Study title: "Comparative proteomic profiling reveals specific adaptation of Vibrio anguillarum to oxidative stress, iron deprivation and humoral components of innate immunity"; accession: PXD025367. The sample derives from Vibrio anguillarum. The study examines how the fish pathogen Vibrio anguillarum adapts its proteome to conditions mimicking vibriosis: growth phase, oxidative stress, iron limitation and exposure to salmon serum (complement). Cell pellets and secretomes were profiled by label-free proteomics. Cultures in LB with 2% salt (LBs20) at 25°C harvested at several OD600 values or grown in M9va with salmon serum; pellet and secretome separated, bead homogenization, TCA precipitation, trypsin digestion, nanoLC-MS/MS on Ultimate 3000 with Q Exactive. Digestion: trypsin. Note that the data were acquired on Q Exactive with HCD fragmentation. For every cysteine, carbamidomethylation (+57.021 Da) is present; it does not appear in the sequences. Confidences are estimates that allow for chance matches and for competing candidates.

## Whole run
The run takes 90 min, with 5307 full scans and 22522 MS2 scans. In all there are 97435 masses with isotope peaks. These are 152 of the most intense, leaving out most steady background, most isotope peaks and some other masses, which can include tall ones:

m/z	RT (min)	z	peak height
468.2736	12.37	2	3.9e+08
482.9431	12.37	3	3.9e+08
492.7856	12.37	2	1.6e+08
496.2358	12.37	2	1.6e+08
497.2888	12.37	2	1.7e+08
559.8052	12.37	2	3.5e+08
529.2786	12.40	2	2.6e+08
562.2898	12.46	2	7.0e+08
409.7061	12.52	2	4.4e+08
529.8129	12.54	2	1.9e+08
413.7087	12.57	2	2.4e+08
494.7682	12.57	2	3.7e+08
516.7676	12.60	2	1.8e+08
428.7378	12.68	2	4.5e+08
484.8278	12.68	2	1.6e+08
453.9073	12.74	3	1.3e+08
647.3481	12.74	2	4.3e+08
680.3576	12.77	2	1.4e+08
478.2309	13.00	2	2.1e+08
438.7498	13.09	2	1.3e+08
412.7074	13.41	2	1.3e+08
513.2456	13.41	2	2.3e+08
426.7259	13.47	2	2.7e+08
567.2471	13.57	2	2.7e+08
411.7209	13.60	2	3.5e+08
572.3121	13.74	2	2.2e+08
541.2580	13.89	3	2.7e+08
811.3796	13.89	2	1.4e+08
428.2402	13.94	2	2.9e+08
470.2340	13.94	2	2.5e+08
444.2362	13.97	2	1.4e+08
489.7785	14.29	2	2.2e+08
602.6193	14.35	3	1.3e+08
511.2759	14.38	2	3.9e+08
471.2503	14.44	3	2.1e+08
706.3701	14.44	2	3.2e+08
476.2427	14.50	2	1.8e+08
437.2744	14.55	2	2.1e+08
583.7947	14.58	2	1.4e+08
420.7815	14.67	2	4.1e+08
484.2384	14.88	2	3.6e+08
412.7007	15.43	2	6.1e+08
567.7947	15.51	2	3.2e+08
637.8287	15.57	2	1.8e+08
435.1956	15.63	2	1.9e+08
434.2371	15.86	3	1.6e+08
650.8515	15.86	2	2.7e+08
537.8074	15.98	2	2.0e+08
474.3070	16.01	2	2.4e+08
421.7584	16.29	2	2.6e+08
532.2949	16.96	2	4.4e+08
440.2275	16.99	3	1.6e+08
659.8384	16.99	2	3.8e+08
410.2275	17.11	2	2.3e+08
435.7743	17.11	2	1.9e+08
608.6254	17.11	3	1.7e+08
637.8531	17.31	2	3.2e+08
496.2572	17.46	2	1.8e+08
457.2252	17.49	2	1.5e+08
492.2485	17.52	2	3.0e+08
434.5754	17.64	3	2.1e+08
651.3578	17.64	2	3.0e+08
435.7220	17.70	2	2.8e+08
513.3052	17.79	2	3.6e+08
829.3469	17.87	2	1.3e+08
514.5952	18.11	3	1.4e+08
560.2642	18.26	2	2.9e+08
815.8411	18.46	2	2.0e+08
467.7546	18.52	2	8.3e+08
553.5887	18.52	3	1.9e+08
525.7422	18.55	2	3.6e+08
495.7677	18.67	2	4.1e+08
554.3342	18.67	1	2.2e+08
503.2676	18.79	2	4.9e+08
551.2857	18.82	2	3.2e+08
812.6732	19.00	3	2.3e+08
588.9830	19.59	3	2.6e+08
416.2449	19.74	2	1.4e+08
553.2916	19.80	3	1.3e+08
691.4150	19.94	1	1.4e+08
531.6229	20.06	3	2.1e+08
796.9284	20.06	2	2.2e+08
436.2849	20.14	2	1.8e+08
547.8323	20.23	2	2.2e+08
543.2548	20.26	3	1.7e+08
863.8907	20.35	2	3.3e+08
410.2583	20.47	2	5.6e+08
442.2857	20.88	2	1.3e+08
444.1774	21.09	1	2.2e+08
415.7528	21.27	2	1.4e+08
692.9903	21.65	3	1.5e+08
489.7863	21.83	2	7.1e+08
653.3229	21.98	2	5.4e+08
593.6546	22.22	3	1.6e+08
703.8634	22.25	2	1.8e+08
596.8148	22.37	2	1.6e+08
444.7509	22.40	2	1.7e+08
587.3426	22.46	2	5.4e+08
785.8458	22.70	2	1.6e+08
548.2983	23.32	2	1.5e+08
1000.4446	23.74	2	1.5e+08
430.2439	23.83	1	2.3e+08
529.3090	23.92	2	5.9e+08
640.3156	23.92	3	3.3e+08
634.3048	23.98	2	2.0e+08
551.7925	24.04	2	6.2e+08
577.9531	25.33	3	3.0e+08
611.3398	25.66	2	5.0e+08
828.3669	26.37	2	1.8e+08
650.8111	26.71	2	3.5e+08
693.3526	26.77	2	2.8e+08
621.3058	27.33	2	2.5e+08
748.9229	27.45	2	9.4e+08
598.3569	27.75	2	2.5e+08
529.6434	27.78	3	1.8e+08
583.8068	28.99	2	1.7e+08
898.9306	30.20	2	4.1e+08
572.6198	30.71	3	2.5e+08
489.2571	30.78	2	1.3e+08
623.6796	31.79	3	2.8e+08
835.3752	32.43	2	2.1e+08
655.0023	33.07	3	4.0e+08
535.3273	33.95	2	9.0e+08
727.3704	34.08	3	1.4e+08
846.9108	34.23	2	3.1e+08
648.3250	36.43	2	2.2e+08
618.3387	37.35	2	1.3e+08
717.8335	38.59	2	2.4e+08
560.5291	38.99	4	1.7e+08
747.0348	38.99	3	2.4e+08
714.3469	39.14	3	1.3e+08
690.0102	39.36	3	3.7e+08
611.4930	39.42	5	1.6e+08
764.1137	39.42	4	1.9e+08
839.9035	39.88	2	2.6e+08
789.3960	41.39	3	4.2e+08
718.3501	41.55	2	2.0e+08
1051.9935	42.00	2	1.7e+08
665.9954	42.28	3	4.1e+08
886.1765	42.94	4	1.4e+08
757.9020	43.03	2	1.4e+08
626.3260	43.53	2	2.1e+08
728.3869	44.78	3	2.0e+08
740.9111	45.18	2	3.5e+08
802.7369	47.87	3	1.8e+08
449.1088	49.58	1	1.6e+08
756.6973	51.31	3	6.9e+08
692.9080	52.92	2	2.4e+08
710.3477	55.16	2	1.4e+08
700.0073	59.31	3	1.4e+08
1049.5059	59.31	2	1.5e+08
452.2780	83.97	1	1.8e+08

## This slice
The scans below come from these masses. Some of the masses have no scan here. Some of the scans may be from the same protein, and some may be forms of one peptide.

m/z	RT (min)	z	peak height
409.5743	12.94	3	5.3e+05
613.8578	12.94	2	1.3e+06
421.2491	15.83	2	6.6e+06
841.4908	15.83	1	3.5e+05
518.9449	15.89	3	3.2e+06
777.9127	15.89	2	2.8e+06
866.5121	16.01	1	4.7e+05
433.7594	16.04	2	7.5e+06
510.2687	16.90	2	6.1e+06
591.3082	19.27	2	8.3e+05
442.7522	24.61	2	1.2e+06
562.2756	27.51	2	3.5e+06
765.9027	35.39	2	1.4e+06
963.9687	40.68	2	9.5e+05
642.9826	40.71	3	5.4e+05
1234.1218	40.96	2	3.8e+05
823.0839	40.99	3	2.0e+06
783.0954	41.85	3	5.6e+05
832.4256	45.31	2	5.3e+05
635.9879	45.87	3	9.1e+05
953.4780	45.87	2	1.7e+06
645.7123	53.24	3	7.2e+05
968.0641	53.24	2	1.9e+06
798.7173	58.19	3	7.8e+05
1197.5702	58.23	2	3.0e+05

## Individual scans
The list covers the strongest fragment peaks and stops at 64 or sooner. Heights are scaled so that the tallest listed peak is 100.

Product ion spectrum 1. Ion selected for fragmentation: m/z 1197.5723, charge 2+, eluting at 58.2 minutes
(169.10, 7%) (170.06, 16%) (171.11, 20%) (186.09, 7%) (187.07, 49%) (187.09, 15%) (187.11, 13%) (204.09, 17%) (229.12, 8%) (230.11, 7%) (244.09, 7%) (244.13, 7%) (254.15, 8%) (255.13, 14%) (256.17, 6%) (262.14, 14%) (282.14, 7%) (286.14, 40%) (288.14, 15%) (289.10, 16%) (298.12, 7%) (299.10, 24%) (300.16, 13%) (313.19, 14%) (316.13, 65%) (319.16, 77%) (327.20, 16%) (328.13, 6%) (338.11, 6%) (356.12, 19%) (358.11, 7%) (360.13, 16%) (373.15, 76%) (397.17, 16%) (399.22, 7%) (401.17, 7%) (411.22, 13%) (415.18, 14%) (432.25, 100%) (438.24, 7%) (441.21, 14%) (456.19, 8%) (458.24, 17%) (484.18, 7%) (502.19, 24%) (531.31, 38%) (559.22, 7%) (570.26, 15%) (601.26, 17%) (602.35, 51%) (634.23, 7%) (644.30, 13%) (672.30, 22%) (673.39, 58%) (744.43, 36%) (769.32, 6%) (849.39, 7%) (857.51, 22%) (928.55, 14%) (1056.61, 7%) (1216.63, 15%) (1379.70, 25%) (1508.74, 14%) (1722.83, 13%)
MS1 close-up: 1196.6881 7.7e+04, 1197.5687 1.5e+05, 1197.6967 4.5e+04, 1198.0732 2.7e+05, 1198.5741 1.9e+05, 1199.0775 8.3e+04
Annotated peaks: 262.14 y2 +DK | 319.16 y3 +G | 432.25 y4 +L | 531.31 y5 +V | 602.35 y6 +A | 673.39 y7 +A | 744.43 y8 +A | 857.51 y9 +L | 928.55 y10 +A | 1056.61 y11 +Q | 1216.63 y12 +C | 1379.70 y13 +Y | 1508.74 y14 +E | 1722.83 y16 +DV | 187.07 b2 +GE | 373.15 b3 +W | 502.19 b4 +E | 559.22 b5 +G | 672.30 b6 +I | 244.13 y2-H2O | 484.18 b4-H2O | 769.32 b7-H2O | 644.30 a6 | 171.11 GI internal | 229.12 ID internal | 256.17 ALA internal | 282.14 EGI-H2O internal | 286.14 GID internal | 288.14 EW-CO internal | 289.10 CQ internal | 298.12 EW-H2O internal | 300.16 EGI internal | 313.19 QAL internal | 316.13 EW internal | 327.20 ALAA internal | 360.13 CQA internal | 415.18 EGID internal
Top hit: GEWEGIDVEYCQALAAAVLGDK
Match confidence: 99%

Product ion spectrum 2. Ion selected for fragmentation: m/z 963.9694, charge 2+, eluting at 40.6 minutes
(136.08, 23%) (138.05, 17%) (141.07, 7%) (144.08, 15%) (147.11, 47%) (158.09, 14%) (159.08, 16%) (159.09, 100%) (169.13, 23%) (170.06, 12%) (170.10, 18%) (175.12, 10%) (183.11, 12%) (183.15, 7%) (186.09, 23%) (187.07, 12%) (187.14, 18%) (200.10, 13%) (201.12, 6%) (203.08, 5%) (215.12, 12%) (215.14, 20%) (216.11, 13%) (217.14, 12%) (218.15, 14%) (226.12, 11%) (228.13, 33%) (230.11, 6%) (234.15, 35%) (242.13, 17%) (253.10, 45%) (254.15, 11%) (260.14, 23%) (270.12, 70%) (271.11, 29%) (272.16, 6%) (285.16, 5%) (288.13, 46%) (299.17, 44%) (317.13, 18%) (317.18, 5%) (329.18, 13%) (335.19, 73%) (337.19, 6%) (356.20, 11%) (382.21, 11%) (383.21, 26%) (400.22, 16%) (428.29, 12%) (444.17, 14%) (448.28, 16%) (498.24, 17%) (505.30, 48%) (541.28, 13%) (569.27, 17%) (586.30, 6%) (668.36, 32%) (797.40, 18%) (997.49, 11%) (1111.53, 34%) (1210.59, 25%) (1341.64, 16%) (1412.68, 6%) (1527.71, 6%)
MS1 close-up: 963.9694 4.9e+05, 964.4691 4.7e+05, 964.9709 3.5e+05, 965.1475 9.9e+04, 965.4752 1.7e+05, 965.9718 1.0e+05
Annotated peaks: 147.11 y1 +K | 234.15 y2 +S | 335.19 y3 +T | 448.28 y4 +I | 505.30 y5 +G | 668.36 y6 +Y | 797.40 y7 +E | 997.49 y9 +AE | 1111.53 y10 +N | 1210.59 y11 +V | 1341.64 y12 +M | 1412.68 y13 +A | 288.13 b2 +WT | 586.30 b5 +LNA | 317.18 y3-H2O | 270.12 b2-H2O | 383.21 b3-H2O | 498.24 b4-NH3 | 569.27 b5-NH3 | 260.14 a2 | 158.09 NA-CO internal | 186.09 NA internal | 187.14 TL-CO internal | 203.08 AM internal | 215.14 TL internal | 228.13 LN internal | 254.15 GIT-H2O internal | 272.16 GIT internal | 285.16 VNA internal | 299.17 LNA internal | 317.13 NAM internal | 329.18 TLN internal | 400.22 TLNA internal | 444.17 NAEE internal | 136.08 immonium Y | 159.09 immonium W
Top hit: WTLNAMVNAEEYGITSK
Match confidence: 99%

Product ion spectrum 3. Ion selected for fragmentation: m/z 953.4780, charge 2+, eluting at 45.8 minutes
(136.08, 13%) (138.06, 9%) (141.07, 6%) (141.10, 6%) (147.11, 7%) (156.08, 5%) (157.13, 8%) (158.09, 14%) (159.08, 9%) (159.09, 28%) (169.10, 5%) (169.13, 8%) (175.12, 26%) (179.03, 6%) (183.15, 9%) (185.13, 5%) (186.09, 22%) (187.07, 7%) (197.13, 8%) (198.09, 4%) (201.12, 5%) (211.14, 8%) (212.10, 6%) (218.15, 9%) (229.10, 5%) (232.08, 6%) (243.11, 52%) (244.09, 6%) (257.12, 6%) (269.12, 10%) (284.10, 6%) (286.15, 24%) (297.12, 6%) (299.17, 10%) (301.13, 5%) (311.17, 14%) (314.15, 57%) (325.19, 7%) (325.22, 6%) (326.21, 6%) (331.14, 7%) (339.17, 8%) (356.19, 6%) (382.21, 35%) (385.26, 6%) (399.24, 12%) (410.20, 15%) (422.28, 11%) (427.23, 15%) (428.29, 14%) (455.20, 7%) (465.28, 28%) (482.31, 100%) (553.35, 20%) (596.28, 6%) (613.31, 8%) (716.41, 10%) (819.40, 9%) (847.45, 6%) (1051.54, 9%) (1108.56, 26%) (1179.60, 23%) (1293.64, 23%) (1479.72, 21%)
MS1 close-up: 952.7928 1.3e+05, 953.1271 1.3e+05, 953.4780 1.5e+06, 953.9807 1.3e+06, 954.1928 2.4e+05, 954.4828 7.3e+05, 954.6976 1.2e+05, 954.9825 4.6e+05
Annotated peaks: 175.12 y1 +R | 385.26 y3 +PL | 482.31 y4 +P | 553.35 y5 +A | 716.41 y6 +Y | 847.45 y7 +M | 1051.54 y9 +GF | 1108.56 y10 +G | 1179.60 y11 +A | 1293.64 y12 +N | 1479.72 y13 +W | 243.11 b3 +GAN | 314.15 b4 +A | 427.23 b5 +L | 613.31 b6 +W | 158.09 y1-NH3 | 465.28 y4-NH3 | 297.12 b4-NH3 | 410.20 b5-NH3 | 596.28 b6-NH3 | 286.15 a4 | 399.24 a5 | 141.10 AP-CO internal | 157.13 AL-CO internal | 169.10 AP internal | 183.15 PL-CO internal | 185.13 AL internal | 186.09 AN internal | 211.14 PL internal | 257.12 ANA internal | 299.17 NAL internal | 301.13 WN internal | 136.08 immonium Y | 159.09 immonium W
Top hit: GANALWNAGGFMYAPPLR
Match confidence: 99%

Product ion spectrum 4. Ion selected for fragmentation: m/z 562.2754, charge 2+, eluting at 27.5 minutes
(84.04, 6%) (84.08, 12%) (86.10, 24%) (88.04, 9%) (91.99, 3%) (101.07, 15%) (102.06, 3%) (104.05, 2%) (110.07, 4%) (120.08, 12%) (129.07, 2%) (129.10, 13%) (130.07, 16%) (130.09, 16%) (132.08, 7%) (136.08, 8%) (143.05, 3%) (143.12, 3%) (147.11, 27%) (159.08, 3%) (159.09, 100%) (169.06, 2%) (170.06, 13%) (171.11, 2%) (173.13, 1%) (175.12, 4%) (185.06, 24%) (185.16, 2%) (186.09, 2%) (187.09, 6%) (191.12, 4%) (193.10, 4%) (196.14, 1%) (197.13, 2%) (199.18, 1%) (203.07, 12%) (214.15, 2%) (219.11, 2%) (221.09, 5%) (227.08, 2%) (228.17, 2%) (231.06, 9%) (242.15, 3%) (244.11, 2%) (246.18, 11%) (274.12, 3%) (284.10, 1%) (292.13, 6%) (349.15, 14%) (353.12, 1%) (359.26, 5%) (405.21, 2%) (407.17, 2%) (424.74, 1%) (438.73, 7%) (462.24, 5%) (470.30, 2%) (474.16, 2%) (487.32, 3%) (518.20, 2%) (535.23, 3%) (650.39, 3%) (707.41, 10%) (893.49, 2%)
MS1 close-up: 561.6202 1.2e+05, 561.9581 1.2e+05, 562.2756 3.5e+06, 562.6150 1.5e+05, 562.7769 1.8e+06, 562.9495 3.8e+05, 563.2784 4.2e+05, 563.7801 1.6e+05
Annotated peaks: 147.11 y1 +K | 246.18 y2 +V | 359.26 y3 +I | 487.32 y4 +Q | 650.39 y5 +Y | 707.41 y6 +G | 893.49 y7 +W | 231.06 b2 +DD | 474.16 b4 +WG | 129.10 y1-H2O | 130.09 y1-NH3 | 228.17 y2-H2O | 470.30 y4-NH3 | 438.73 y7-NH3++ | 88.04 a1 | 203.07 a2 | 193.10 GY-CO internal | 214.15 QI-CO internal | 221.09 GY internal | 242.15 QI internal | 244.11 WG internal | 292.13 YQ internal | 349.15 GYQ internal | 405.21 YQI internal | 407.17 WGY internal | 462.24 GYQI internal | 535.23 WGYQ internal | 84.04 immonium Q-NH3 | 84.08 immonium K-NH3 | 86.10 immonium L/I | 101.07 immonium Q | 136.08 immonium Y | 159.09 immonium W
Top hit: DDWGYQIVK
Match confidence: 99%

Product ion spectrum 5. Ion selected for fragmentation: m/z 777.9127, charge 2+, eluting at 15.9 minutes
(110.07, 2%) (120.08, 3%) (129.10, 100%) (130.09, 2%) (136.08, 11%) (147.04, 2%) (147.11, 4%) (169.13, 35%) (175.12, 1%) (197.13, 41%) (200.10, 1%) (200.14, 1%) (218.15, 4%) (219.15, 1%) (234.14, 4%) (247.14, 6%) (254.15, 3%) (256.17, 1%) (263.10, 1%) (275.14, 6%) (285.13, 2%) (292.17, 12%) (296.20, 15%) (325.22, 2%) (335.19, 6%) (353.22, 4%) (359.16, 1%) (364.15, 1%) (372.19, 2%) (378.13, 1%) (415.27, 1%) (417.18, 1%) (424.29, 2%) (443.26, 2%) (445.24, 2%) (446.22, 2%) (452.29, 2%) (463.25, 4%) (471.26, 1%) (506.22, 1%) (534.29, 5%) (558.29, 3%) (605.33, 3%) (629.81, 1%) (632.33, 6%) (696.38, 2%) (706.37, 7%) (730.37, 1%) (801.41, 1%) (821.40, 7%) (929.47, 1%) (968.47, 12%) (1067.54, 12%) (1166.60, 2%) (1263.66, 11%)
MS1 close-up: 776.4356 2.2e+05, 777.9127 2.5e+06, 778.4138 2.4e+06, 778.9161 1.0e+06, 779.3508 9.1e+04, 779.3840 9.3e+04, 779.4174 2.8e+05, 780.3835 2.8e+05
Annotated peaks: 147.11 y1 +K | 234.14 y2 +S | 335.19 y3 +T | 463.25 y4 +Q | 534.29 y5 +A | 605.33 y6 +A | 706.37 y7 +T | 821.40 y8 +D | 968.47 y9 +F | 1067.54 y10 +V | 1166.60 y11 +V | 1263.66 y12 +P | 632.33 y12++ | 696.38 y13++ +K | 292.17 b2 +YK | 129.10 y1-H2O | 130.09 y1-NH3 | 445.24 y4-H2O | 446.22 y4-NH3 | 275.14 b2-NH3 | 372.19 b3-NH3 | 471.26 b4-NH3 | 296.20 PVV internal | 325.22 KPV internal | 359.16 DTAA internal | 364.15 FDT internal | 424.29 KPVV internal | 443.26 PVVF internal | 558.29 PVVFD internal | 120.08 immonium F | 136.08 immonium Y
Top hit: YKPVVFDTAAQTSK
Match confidence: 99%

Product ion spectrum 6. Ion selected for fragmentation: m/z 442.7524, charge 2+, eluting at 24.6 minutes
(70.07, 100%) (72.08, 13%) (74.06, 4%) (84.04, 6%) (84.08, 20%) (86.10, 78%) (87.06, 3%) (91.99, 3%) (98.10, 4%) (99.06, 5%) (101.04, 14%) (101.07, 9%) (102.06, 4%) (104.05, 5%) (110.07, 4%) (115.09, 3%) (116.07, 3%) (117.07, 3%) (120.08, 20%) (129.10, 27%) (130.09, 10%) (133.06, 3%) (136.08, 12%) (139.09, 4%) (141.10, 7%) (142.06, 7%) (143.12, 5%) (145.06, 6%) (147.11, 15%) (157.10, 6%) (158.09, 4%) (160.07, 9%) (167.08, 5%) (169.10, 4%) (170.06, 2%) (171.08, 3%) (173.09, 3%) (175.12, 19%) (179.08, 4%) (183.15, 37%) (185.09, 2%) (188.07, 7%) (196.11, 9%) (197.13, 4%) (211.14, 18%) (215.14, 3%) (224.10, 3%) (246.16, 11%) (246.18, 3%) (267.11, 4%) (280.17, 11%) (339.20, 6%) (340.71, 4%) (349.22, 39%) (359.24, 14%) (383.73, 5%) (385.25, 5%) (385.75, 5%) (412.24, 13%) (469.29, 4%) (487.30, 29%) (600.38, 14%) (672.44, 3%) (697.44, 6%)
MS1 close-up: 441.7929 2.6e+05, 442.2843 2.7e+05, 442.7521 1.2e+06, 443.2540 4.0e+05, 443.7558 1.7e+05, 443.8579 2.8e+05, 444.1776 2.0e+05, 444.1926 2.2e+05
Annotated peaks: 175.12 y1 +R | 246.16 y2 +A | 359.24 y3 +I | 487.30 y4 +Q | 600.38 y5 +L | 697.44 y6 +P | 349.22 y6++ | 101.04 b1 +(carb)-G | 188.07 b2 +S | 158.09 y1-NH3 | 469.29 y4-H2O | 340.71 y6-NH3++ | 383.73 y7-H2O++ | 170.06 b2-H2O | 267.11 b3-H2O | 160.07 a2 | 157.10 SP-CO internal | 167.08 SP-H2O internal | 183.15 PL-CO internal | 185.09 SP internal | 211.14 PL internal | 339.20 PLQ internal | 70.07 immonium P | 84.04 immonium Q-NH3 | 86.10 immonium L/I | 101.07 immonium Q
Top hit: (carb)-GSPLQIAR
Match confidence: 80%

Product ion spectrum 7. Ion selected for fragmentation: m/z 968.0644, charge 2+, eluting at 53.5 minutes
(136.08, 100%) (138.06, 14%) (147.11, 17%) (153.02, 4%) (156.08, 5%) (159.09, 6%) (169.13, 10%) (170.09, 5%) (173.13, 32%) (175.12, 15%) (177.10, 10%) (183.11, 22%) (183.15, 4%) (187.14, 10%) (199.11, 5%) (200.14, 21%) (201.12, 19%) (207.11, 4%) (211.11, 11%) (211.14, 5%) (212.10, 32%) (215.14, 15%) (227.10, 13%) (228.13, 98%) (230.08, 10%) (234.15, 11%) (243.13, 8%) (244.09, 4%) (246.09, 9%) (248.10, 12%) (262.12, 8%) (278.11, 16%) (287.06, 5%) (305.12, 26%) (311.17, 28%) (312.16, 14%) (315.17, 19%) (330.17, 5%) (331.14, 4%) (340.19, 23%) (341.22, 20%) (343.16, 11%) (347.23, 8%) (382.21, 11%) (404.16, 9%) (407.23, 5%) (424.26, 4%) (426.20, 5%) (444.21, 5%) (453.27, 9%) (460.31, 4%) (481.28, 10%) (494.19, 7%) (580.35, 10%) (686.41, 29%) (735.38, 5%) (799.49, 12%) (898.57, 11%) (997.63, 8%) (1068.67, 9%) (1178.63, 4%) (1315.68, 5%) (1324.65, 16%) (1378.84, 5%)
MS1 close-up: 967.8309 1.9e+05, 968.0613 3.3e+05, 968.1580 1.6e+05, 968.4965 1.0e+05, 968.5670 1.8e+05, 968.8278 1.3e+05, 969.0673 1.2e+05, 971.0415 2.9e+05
Annotated peaks: 147.11 y1 +K | 234.15 y2 +S | 347.23 y3 +I | 460.31 y4 +I | 686.41 y6 +PE | 799.49 y7 +L | 898.57 y8 +V | 997.63 y9 +V | 1068.67 y10 +A | 1378.84 y13 +PNV | 228.13 b2 +LN | 341.22 b3 +L | 211.11 b2-NH3 | 424.26 b4-H2O | 200.14 a2 | 311.17 PNV internal | 312.16 LTD-H2O internal | 330.17 LTD internal | 340.19 LPE internal | 382.21 PNVA internal | 426.20 DPNV internal | 444.21 NLTD internal | 453.27 LPEI internal | 481.28 PNVAV internal | 580.35 PNVAVV internal
Top hit: LNLTDPNVAVVLPEIISK
Match confidence: 99%

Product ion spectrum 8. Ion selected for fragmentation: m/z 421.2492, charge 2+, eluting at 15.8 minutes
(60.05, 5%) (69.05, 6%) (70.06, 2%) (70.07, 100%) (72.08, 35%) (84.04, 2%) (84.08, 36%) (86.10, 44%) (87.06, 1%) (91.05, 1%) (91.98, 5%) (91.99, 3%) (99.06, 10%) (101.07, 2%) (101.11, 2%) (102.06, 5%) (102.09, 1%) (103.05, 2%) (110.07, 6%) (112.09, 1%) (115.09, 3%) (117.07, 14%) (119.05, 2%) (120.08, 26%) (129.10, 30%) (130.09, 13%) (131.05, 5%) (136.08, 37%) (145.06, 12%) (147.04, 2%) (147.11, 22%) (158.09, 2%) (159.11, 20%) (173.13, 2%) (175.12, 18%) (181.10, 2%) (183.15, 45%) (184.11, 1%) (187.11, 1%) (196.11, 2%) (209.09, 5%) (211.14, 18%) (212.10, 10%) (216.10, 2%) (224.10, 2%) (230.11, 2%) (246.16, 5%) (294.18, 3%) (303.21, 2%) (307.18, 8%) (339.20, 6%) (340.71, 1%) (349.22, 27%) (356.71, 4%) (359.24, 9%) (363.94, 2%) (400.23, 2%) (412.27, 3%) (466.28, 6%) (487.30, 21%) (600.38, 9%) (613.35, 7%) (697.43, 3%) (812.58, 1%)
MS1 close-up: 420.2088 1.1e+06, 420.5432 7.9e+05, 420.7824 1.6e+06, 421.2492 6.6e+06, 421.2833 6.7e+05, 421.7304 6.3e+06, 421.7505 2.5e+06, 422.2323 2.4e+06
Annotated peaks: 175.12 y1 +R | 246.16 y2 +A | 359.24 y3 +I | 487.30 y4 +Q | 600.38 y5 +L | 697.43 y6 +P | 349.22 y6++ | 145.06 b2 +GS | 158.09 y1-NH3 | 340.71 y6-NH3++ | 224.10 b3-H2O | 117.07 a2 | 339.20 PLQ internal | 60.05 immonium S | 70.07 immonium P | 84.04 immonium Q-NH3 | 86.10 immonium L/I | 101.07 immonium Q | 112.09 immonium R-NH3
Top hit: GSPLQIAR
Match confidence: 99%

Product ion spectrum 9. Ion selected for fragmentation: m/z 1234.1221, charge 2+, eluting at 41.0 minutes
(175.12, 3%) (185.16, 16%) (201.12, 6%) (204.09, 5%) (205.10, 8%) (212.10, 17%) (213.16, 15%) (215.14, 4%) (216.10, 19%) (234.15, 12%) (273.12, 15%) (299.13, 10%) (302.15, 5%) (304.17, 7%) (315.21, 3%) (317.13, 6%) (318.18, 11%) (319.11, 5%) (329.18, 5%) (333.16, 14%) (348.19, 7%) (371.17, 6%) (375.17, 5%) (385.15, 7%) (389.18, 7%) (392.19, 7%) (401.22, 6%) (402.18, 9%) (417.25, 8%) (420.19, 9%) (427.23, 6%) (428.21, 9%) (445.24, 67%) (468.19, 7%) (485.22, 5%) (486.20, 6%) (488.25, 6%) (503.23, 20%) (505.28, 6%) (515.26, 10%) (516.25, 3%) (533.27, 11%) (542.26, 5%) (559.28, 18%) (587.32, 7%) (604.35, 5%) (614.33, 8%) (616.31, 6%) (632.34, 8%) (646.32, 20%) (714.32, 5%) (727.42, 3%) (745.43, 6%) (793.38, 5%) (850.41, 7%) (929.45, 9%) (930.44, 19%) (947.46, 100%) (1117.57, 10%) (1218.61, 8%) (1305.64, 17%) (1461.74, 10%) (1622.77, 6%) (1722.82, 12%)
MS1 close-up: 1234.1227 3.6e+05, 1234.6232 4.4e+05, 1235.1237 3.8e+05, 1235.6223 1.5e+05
Annotated peaks: 234.15 y2 +SK | 348.19 y3 +N | 445.24 y4 +P | 559.28 y5 +N | 646.32 y6 +S | 793.38 y7 +F | 850.41 y8 +G | 947.46 y9 +P | 1117.57 y11 +GL | 1218.61 y12 +T | 1305.64 y13 +S | 1461.74 y15 +GV | 1722.82 y17 +TC | 213.16 b2 +VL | 632.34 b6 | 745.43 b7 +I | 427.23 y4-H2O | 428.21 y4-NH3 | 542.26 y5-NH3 | 929.45 y9-H2O | 930.44 y9-NH3 | 614.33 b6-H2O | 727.42 b7-H2O | 185.16 a2 | 604.35 a6 | 201.12 LS internal | 205.10 GF internal | 212.10 NP internal | 215.14 IT internal | 216.10 SQ internal | 273.12 SQG internal | 299.13 SNP internal | 302.15 PGF internal | 317.13 CGV internal | 318.18 GFI internal | 319.11 TCG internal | 329.18 LSQ internal | 333.16 QGF internal | 375.17 ITC internal | 389.18 PGFS internal | 420.19 SQGF internal | 503.23 PGFSN internal
Top hit: VLSQGFITCGVSTGLPGFSNPNSK
Match confidence: 99%

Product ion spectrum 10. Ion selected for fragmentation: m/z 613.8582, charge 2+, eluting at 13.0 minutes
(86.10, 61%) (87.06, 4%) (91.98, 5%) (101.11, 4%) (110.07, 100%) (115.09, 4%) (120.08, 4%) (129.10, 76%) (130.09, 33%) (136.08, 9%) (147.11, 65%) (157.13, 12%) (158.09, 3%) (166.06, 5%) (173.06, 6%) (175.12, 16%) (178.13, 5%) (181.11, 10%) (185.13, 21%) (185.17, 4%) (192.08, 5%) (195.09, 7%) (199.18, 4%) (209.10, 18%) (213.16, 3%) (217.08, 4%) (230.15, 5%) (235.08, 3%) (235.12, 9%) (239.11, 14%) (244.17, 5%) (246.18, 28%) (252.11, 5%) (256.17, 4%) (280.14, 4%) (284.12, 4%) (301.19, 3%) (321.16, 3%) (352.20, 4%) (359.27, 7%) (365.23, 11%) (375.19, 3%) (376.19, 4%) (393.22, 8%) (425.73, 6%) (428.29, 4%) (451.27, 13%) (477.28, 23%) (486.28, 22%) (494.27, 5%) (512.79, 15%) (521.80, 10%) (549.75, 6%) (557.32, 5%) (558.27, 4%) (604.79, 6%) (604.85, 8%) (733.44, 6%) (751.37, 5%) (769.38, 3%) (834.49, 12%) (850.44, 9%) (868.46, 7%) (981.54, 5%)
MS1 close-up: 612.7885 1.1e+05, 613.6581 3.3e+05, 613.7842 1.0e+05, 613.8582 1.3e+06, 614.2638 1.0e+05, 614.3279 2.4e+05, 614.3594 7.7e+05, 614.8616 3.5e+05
Annotated peaks: 147.11 y1 +K | 246.18 y2 +V | 359.27 y3 +L | 733.44 y7 | 834.49 y8 +T | 486.28 y9++ +H | 521.80 y10++ +A | 557.32 y11++ +A | 185.13 b2 +LA | 256.17 b3 +A | 393.22 b4 +H | 494.27 b5 +T | 769.38 b8 +SST | 868.46 b9 +V | 981.54 b10 +L | 129.10 y1-H2O | 130.09 y1-NH3 | 477.28 y9-H2O++ | 512.79 y10-H2O++ | 751.37 b8-H2O | 376.19 b8-H2O++ | 850.44 b9-H2O | 425.73 b9-H2O++ | 157.13 a2 | 365.23 a4 | 604.85 p-H2O++ | 181.11 AH-CO internal | 185.17 VL-CO internal | 209.10 AH internal | 213.16 VL internal | 239.11 HT internal | 280.14 AAH internal | 375.19 SSTV internal | 86.10 immonium L/I | 101.11 immonium K | 110.07 immonium H
Top hit: LAAHTSSTVLVK
Match confidence: 99%

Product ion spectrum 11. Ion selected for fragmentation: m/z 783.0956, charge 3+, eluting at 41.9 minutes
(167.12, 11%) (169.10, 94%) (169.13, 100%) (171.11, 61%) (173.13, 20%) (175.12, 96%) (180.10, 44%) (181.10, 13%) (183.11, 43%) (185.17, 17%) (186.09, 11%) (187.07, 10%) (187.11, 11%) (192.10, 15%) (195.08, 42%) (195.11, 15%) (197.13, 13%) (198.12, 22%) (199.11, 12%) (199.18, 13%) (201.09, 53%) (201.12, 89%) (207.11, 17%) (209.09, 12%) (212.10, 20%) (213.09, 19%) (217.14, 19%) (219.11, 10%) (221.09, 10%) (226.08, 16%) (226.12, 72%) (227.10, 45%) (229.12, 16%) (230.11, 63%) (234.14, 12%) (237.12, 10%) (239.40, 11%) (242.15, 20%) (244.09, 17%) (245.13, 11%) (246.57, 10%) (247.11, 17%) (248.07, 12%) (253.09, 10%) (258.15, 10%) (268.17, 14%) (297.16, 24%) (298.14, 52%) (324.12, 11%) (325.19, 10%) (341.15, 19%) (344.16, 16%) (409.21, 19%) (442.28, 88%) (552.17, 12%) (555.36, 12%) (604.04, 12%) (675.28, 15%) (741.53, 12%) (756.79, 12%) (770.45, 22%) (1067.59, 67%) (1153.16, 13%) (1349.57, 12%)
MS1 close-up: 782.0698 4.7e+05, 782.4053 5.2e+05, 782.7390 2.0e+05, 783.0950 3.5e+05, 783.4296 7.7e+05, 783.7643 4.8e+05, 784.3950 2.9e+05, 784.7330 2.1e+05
Annotated peaks: 175.12 y1 +R | 442.28 y4 +PGI | 555.36 y5 +I | 770.45 y8 +GSA | 1067.59 y11 +PAE | 230.11 b2 +TQ | 344.16 b3 +N | 212.10 b2-H2O | 213.09 b2-NH3 | 268.17 IPG internal | 297.16 QPA internal | 298.14 PAE internal | 341.15 NPE internal
Top hit: TQNPEISIVGLQPAEGSAIPGIR
Match confidence: 90%

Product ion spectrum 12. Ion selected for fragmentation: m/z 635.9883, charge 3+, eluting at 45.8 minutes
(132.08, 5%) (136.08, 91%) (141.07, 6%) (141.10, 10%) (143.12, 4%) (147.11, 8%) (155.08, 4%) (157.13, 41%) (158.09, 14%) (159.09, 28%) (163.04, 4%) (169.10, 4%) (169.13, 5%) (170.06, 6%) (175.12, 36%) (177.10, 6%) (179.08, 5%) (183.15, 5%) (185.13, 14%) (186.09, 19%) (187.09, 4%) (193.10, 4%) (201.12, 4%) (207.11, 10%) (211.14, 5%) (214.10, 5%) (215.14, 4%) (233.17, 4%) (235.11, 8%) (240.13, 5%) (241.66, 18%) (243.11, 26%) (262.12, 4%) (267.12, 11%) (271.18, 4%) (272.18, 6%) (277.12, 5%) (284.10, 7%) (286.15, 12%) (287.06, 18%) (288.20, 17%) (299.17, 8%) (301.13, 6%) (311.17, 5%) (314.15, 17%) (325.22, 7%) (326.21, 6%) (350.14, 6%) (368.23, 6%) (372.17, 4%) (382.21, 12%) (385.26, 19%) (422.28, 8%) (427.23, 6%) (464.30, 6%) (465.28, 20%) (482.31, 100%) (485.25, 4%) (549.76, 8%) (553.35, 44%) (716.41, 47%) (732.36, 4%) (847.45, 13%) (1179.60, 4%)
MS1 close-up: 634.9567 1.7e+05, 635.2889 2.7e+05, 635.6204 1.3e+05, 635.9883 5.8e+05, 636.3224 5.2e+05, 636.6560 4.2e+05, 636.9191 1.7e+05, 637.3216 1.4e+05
The same neutral mass as scan 3, at another charge and at about the same time. The peaks in common include that scan's b5, y1, y3, y4, y5, y6, y7 and y11.
Annotated peaks: 175.12 y1 +R | 288.20 y2 +L | 385.26 y3 +P | 482.31 y4 +P | 241.66 y4++ | 553.35 y5 +A | 716.41 y6 +Y | 847.45 y7 +M | 1179.60 y11 | 243.11 b3 +GAN | 314.15 b4 +A | 427.23 b5 +L | 158.09 y1-NH3 | 271.18 y2-NH3 | 368.23 y3-NH3 | 464.30 y4-H2O | 465.28 y4-NH3 | 286.15 a4 | 141.10 AP-CO internal | 157.13 AL-CO internal | 169.10 AP internal | 183.15 PL-CO internal | 185.13 AL internal | 186.09 AN internal | 207.11 YA-CO internal | 211.14 PL internal | 235.11 YA internal | 262.12 GGF internal | 299.17 NAL internal | 301.13 WN internal | 372.17 WNA internal | 485.25 NALW internal | 136.08 immonium Y | 159.09 immonium W
Top hit: GANALWNAGGFMYAPPLR
Match confidence: 99%

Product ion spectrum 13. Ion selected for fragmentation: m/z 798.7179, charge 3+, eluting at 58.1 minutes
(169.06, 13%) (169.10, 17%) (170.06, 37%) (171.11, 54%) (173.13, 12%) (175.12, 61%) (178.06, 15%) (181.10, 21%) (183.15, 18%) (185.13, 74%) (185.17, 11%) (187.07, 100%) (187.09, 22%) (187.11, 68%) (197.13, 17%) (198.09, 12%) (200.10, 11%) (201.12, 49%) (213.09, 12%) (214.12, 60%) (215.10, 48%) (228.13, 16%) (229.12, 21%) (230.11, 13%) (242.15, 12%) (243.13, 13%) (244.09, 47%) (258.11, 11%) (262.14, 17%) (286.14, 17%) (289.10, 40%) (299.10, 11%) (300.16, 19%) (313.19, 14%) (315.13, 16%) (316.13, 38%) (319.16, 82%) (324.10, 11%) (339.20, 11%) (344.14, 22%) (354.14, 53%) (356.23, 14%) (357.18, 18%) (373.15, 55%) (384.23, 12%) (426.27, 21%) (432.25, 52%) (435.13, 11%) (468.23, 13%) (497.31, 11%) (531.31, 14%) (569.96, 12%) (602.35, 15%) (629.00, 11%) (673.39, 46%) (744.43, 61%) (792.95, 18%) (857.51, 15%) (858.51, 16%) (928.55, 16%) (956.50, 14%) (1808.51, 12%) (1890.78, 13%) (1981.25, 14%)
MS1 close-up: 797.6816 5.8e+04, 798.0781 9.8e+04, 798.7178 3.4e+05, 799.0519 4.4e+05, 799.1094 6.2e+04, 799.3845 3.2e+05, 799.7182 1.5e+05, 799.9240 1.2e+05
Same neutral mass as scan 1, at another charge and at about the same time. The peaks in common include scan 1's y3, y4, y5, y6, y7, y8, y9 and y10.
Annotated peaks: 262.14 y2 +DK | 319.16 y3 +G | 432.25 y4 +L | 531.31 y5 +V | 602.35 y6 +A | 673.39 y7 +A | 744.43 y8 +A | 857.51 y9 +L | 928.55 y10 +A | 187.07 b2 +GE | 373.15 b3 +W | 169.06 b2-H2O | 214.12 AAA internal | 242.15 AAV internal | 286.14 GID internal | 300.16 EGI internal | 313.19 QAL internal | 344.14 DVE internal | 384.23 QALA internal | 858.51 y9 iso1
Top hit: GEWEGIDVEYCQALAAAVLGDK
Match confidence: 99%

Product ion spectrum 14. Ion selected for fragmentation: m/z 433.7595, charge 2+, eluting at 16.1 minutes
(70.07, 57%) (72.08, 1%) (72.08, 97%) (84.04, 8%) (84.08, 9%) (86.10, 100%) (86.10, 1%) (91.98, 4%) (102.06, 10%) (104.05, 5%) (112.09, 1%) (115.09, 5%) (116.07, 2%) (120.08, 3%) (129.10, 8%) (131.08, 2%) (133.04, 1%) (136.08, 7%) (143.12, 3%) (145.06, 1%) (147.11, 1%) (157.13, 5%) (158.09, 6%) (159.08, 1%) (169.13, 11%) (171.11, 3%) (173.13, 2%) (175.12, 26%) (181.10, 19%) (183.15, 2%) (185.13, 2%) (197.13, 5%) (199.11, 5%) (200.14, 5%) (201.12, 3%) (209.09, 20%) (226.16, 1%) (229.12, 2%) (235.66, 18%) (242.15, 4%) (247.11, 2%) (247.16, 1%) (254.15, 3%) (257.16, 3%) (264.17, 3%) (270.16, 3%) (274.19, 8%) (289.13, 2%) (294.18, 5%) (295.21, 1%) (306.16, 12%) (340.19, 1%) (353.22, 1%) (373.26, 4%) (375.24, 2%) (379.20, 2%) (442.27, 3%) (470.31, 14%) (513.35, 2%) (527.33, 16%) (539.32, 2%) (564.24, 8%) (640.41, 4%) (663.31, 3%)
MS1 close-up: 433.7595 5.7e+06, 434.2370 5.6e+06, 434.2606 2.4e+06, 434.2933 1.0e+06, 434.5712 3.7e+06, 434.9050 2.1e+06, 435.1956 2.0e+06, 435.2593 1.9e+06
Annotated peaks: 175.12 y1 +R | 274.19 y2 +V | 373.26 y3 +V | 470.31 y4 +P | 235.66 y4++ | 527.33 y5 +G | 264.17 y5++ | 640.41 y6 +L | 340.19 b3 +EPL | 158.09 y1-NH3 | 257.16 y2-NH3 | 209.09 b2-H2O | 379.20 b4-H2O | 102.06 a1 | 199.11 a2 | 143.12 LG-CO internal | 169.13 PV-CO internal | 171.11 LG internal | 197.13 PV internal | 254.15 GPV internal | 353.22 GPVV internal | 70.07 immonium P | 72.08 immonium V | 84.04 immonium E-H2O | 86.10 immonium L/I | 112.09 immonium R-NH3
Top hit: EPLGPVVR
Match confidence: 99%
Probable co-eluting peptide: AKIEPVVEEMR (3+, m/z 434.24): 200.14 b2 | 306.16 y2 | 442.27 b4 | 539.32 b5 | 564.24 y4 | 663.31 y5

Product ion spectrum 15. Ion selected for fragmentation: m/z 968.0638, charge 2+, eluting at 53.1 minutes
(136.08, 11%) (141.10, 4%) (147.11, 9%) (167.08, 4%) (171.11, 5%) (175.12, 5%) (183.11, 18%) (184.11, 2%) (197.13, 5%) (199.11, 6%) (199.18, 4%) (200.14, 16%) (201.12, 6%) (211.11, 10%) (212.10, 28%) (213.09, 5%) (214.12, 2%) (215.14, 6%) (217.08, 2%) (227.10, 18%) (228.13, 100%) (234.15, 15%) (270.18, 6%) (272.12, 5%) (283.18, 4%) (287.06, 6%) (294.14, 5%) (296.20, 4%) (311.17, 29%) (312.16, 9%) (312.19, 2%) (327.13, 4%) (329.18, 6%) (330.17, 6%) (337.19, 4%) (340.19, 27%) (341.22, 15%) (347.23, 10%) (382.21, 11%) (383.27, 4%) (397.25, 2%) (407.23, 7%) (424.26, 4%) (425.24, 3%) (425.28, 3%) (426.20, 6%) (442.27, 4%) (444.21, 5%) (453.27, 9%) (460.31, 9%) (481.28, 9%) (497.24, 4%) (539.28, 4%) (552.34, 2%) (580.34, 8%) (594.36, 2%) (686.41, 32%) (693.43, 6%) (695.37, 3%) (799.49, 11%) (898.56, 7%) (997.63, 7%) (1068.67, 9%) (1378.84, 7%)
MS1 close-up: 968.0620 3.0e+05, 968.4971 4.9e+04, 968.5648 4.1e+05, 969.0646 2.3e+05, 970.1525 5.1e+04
Same precursor as scan 7 and at about the same time. Shared peaks include that scan's y3, y4, y6, y7, y8, y9, y10 and y13.
Annotated peaks: 147.11 y1 +K | 234.15 y2 +S | 347.23 y3 +I | 460.31 y4 +I | 686.41 y6 +PE | 799.49 y7 +L | 898.56 y8 +V | 997.63 y9 +V | 1068.67 y10 +A | 1378.84 y13 +PNV | 228.13 b2 +LN | 341.22 b3 +L | 442.27 b4 +T | 211.11 b2-NH3 | 424.26 b4-H2O | 425.24 b4-NH3 | 539.28 b5-H2O | 200.14 a2 | 171.11 VA internal | 183.11 IS-H2O internal | 184.11 PN-CO internal | 197.13 LT-H2O internal | 199.11 PE-CO internal | 201.12 IS internal | 212.10 PN internal | 213.09 DP internal | 214.12 NV internal | 215.14 LT internal | 217.08 TD internal | 227.10 PE internal | 270.18 VAV internal | 311.17 PNV internal | 312.16 LTD-H2O internal | 327.13 DPN internal | 329.18 NLT internal | 330.17 LTD internal | 340.19 LPE internal | 382.21 PNVA internal | 383.27 AVVL internal | 426.20 DPNV internal | 444.21 NLTD internal | 453.27 LPEI internal | 481.28 PNVAV internal | 580.34 PNVAVV internal
Top hit: LNLTDPNVAVVLPEIISK
Match confidence: 99%

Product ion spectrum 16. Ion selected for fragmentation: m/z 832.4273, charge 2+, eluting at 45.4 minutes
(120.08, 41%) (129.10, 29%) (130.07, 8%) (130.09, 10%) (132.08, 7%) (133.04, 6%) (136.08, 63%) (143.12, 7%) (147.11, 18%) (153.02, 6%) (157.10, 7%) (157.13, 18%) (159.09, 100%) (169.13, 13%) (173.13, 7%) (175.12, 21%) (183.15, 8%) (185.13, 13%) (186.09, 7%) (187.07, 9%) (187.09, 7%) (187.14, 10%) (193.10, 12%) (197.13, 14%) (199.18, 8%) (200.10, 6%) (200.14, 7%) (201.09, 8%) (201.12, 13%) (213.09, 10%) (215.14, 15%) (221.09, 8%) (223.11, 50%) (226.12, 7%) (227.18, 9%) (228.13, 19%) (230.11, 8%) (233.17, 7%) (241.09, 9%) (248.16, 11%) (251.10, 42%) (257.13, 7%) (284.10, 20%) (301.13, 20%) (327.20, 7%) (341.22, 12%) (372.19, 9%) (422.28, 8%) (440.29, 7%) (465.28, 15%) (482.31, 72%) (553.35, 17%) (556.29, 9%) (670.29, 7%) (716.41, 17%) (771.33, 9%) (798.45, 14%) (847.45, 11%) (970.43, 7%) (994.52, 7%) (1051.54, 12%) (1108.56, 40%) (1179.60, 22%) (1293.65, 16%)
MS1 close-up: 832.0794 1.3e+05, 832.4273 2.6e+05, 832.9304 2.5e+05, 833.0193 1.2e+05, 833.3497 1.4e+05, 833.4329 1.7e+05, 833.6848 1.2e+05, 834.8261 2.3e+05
Against scan 3, this peptide measures about 242.10 Da lighter. Recurring here: scan 3's y4, y5, y6, y7, y9, y10, y11 and y12. Moved by the same mass: that scan's b5 to 185.13 (b2 here).
Annotated peaks: 175.12 y1 +R | 482.31 y4 +PPL | 553.35 y5 +A | 716.41 y6 +Y | 847.45 y7 +M | 994.52 y8 +F | 1051.54 y9 +G | 1108.56 y10 +G | 1179.60 y11 +A | 1293.65 y12 +N | 185.13 b2 +AL | 556.29 b5 +WNA | 465.28 y4-NH3 | 157.13 a2 | 186.09 NA internal | 301.13 WN internal | 120.08 immonium F | 136.08 immonium Y | 159.09 immonium W
Top hit: ALWNAGGFMYAPPLR
Match confidence: 99%

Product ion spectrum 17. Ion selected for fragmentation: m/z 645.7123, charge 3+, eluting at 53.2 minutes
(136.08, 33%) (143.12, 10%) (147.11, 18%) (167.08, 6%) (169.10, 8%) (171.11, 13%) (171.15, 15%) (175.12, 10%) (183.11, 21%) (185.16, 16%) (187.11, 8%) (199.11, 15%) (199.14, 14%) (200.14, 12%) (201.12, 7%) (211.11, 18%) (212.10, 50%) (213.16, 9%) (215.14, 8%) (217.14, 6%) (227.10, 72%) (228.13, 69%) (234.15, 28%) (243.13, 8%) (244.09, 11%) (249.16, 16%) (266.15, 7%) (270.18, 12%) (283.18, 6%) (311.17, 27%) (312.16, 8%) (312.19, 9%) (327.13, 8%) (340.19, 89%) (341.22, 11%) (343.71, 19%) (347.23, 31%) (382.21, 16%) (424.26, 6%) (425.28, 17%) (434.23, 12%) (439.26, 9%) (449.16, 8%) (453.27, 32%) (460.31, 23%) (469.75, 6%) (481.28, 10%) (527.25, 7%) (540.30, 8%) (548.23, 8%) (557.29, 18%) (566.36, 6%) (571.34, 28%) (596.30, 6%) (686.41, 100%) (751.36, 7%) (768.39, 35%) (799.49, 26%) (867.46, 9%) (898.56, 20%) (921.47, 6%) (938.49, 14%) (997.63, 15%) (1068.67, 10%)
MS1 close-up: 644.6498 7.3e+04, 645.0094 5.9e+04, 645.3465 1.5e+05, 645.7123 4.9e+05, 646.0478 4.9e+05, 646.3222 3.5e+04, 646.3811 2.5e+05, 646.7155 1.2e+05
The same neutral mass as scan 7, at another charge and at about the same time. Recurring here: scan 7's y2, y3, y4, y6, y7, y8, y9 and y10.
Annotated peaks: 147.11 y1 +K | 234.15 y2 +S | 347.23 y3 +I | 460.31 y4 +I | 686.41 y6 +PE | 343.71 y6++ | 799.49 y7 +L | 898.56 y8 +V | 997.63 y9 +V | 1068.67 y10 +A | 228.13 b2 +LN | 341.22 b3 +L | 557.29 b5 +TD | 768.39 b7 +PN | 867.46 b8 +V | 938.49 b9 +A | 211.11 b2-NH3 | 424.26 b4-H2O | 751.36 b7-NH3 | 921.47 b9-NH3 | 200.14 a2 | 143.12 VA-CO internal | 171.11 VA internal | 171.15 VV-CO internal | 183.11 IS-H2O internal | 185.16 VL-CO internal | 199.11 PE-CO internal | 199.14 VV internal | 201.12 IS internal | 212.10 PN internal | 213.16 VL internal | 215.14 LT internal | 227.10 PE internal | 243.13 EI internal | 270.18 VAV internal | 311.17 PNV internal | 327.13 DPN internal | 340.19 LPE internal | 382.21 PNVA internal | 439.26 VLPE internal | 453.27 LPEI internal | 481.28 PNVAV internal | 540.30 PEIIS internal
Top hit: LNLTDPNVAVVLPEIISK
Match confidence: 99%

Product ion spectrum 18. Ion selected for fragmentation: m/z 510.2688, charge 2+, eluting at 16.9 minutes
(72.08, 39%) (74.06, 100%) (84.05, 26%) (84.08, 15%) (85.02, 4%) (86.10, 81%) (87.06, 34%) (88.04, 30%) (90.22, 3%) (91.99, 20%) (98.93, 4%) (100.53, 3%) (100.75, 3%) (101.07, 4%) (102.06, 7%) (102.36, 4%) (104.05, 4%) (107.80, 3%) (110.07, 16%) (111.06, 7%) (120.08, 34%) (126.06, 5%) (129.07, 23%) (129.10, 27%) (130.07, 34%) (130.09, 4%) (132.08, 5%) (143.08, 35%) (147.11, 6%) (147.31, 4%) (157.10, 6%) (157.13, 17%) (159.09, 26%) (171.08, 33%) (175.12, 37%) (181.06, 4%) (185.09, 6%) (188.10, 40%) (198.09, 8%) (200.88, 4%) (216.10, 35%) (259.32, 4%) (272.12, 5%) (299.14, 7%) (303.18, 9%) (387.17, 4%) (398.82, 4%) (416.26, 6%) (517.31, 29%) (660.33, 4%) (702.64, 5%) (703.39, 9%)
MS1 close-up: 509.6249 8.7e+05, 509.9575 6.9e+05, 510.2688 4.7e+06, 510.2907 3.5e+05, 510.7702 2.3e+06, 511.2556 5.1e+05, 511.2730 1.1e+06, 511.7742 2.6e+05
Annotated peaks: 175.12 y1 +R | 303.18 y2 +Q | 416.26 y3 +L | 517.31 y4 +T | 703.39 y5 +W | 216.10 b2 +NT | 198.09 b2-H2O | 299.14 b3-H2O | 87.06 a1 | 188.10 a2 | 74.06 immonium T | 84.05 immonium Q-NH3 | 86.10 immonium L/I | 101.07 immonium Q | 159.09 immonium W
Top hit: NTTWTLQR
Match confidence: 99%

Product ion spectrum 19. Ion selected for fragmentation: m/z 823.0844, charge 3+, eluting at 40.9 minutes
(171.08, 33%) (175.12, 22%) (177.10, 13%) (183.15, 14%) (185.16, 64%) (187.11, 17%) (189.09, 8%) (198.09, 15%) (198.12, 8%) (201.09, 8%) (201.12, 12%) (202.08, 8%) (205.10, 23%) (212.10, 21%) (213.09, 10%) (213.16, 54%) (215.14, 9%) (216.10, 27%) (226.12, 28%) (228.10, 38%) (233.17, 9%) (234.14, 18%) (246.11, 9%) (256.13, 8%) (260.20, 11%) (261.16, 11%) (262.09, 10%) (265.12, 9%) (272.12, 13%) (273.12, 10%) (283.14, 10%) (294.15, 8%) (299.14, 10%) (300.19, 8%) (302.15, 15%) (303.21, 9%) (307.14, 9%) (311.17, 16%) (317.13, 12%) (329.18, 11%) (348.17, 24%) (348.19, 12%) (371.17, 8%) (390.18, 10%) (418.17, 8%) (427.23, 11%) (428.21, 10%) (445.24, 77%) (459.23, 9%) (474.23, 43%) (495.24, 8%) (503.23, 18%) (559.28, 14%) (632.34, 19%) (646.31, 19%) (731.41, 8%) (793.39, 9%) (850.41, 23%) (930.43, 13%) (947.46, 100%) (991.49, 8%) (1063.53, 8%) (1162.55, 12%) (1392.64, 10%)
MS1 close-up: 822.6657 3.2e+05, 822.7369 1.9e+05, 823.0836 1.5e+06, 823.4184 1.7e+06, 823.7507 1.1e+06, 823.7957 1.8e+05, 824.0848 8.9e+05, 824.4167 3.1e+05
Same neutral mass as scan 9, in a different charge state and at about the same time. Shared peaks include scan 9's y2, y3, y4, y5, y6, y7, y8 and y9.
Annotated peaks: 234.14 y2 +SK | 348.19 y3 +N | 445.24 y4 +P | 559.28 y5 +N | 646.31 y6 +S | 793.39 y7 +F | 850.41 y8 +G | 947.46 y9 +P | 474.23 y9++ | 213.16 b2 +VL | 300.19 b3 +S | 632.34 b6 +QGF | 1063.53 b10 | 427.23 y4-H2O | 428.21 y4-NH3 | 930.43 y9-NH3 | 185.16 a2 | 171.08 ST-H2O internal | 177.10 GF-CO internal | 187.11 VS internal | 189.09 ST internal | 198.09 SQ-H2O internal | 201.12 LS internal | 202.08 SN internal | 205.10 GF internal | 212.10 NP internal | 215.14 IT internal | 216.10 SQ internal | 228.10 STG-H2O internal | 233.17 FI-CO internal | 246.11 STG internal | 261.16 FI internal | 262.09 TC internal | 273.12 SQG internal | 299.14 SNP internal | 302.15 PGF internal | 311.17 LSQ-H2O internal | 317.13 CGV internal | 329.18 LSQ internal | 418.17 TCGV internal | 503.23 PGFSN internal
Top hit: VLSQGFITCGVSTGLPGFSNPNSK
Match confidence: 99%

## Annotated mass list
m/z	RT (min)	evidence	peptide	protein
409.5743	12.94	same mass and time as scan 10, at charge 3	LAAHTSSTVLVK	cysM
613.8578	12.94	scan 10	LAAHTSSTVLVK	cysM
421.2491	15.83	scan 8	GSPLQIAR	Amino acid ABC transporter substrate-binding protein (A0A191W3M5)
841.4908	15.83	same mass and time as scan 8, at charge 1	GSPLQIAR	Amino acid ABC transporter substrate-binding protein (A0A191W3M5)
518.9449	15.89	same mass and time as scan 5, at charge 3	YKPVVFDTAAQTSK	Amino acid ABC transporter substrate-binding protein (A0A191W3M5)
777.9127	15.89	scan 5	YKPVVFDTAAQTSK	Amino acid ABC transporter substrate-binding protein (A0A191W3M5)
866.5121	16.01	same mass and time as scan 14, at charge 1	EPLGPVVR	Amino acid ABC transporter substrate-binding protein (A0A191W3M5)
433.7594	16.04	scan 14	EPLGPVVR	Amino acid ABC transporter substrate-binding protein (A0A191W3M5)
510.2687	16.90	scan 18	NTTWTLQR	Amino acid ABC transporter substrate-binding protein (A0A191W3M5)
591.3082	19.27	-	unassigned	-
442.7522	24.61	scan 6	(carb)-GSPLQIAR (uncertain)	Amino acid ABC transporter substrate-binding protein (A0A191W3M5), if the peptide is right
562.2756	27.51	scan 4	DDWGYQIVK	Amino acid ABC transporter substrate-binding protein (A0A191W3M5)
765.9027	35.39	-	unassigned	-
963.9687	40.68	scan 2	WTLNAMVNAEEYGITSK	Amino acid ABC transporter substrate-binding protein (A0A191W3M5)
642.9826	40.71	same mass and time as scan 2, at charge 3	WTLNAMVNAEEYGITSK	Amino acid ABC transporter substrate-binding protein (A0A191W3M5)
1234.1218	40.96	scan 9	VLSQGFITCGVSTGLPGFSNPNSK	Amino acid ABC transporter substrate-binding protein (A0A191W3M5)
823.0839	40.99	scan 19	VLSQGFITCGVSTGLPGFSNPNSK	Amino acid ABC transporter substrate-binding protein (A0A191W3M5)
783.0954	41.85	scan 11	TQNPEISIVGLQPAEGSAIPGIR	cysM
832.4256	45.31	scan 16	ALWNAGGFMYAPPLR	Amino acid ABC transporter substrate-binding protein (A0A191W3M5)
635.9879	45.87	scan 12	GANALWNAGGFMYAPPLR	Amino acid ABC transporter substrate-binding protein (A0A191W3M5)
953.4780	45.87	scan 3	GANALWNAGGFMYAPPLR	Amino acid ABC transporter substrate-binding protein (A0A191W3M5)
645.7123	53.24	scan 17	LNLTDPNVAVVLPEIISK	Amino acid ABC transporter substrate-binding protein (A0A191W3M5)
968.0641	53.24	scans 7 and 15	LNLTDPNVAVVLPEIISK	Amino acid ABC transporter substrate-binding protein (A0A191W3M5)
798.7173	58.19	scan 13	GEWEGIDVEYCQALAAAVLGDK	Amino acid ABC transporter substrate-binding protein (A0A191W3M5)
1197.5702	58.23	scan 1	GEWEGIDVEYCQALAAAVLGDK	Amino acid ABC transporter substrate-binding protein (A0A191W3M5)

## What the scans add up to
- Scans 1, 2, 3, 4, 5, 7, 8, 9, 12, 13, 14, 15, 16, 17, 18 and 19: 11 peptides of Amino acid ABC transporter substrate-binding protein (DYL72_14705, A0A191W3M5). These scans cover residues 33-78, 106-113, 174-187, 209-234, 246-262, 293-301 and 317-342 of its 342 residues. Scan 6 may belong here too.
- Scans 10 and 11: 2 peptides of Cysteine synthase (cysM, A0ABR9Z4Y0). These scans cover residues 22-33 and 191-213 of its 296 residues.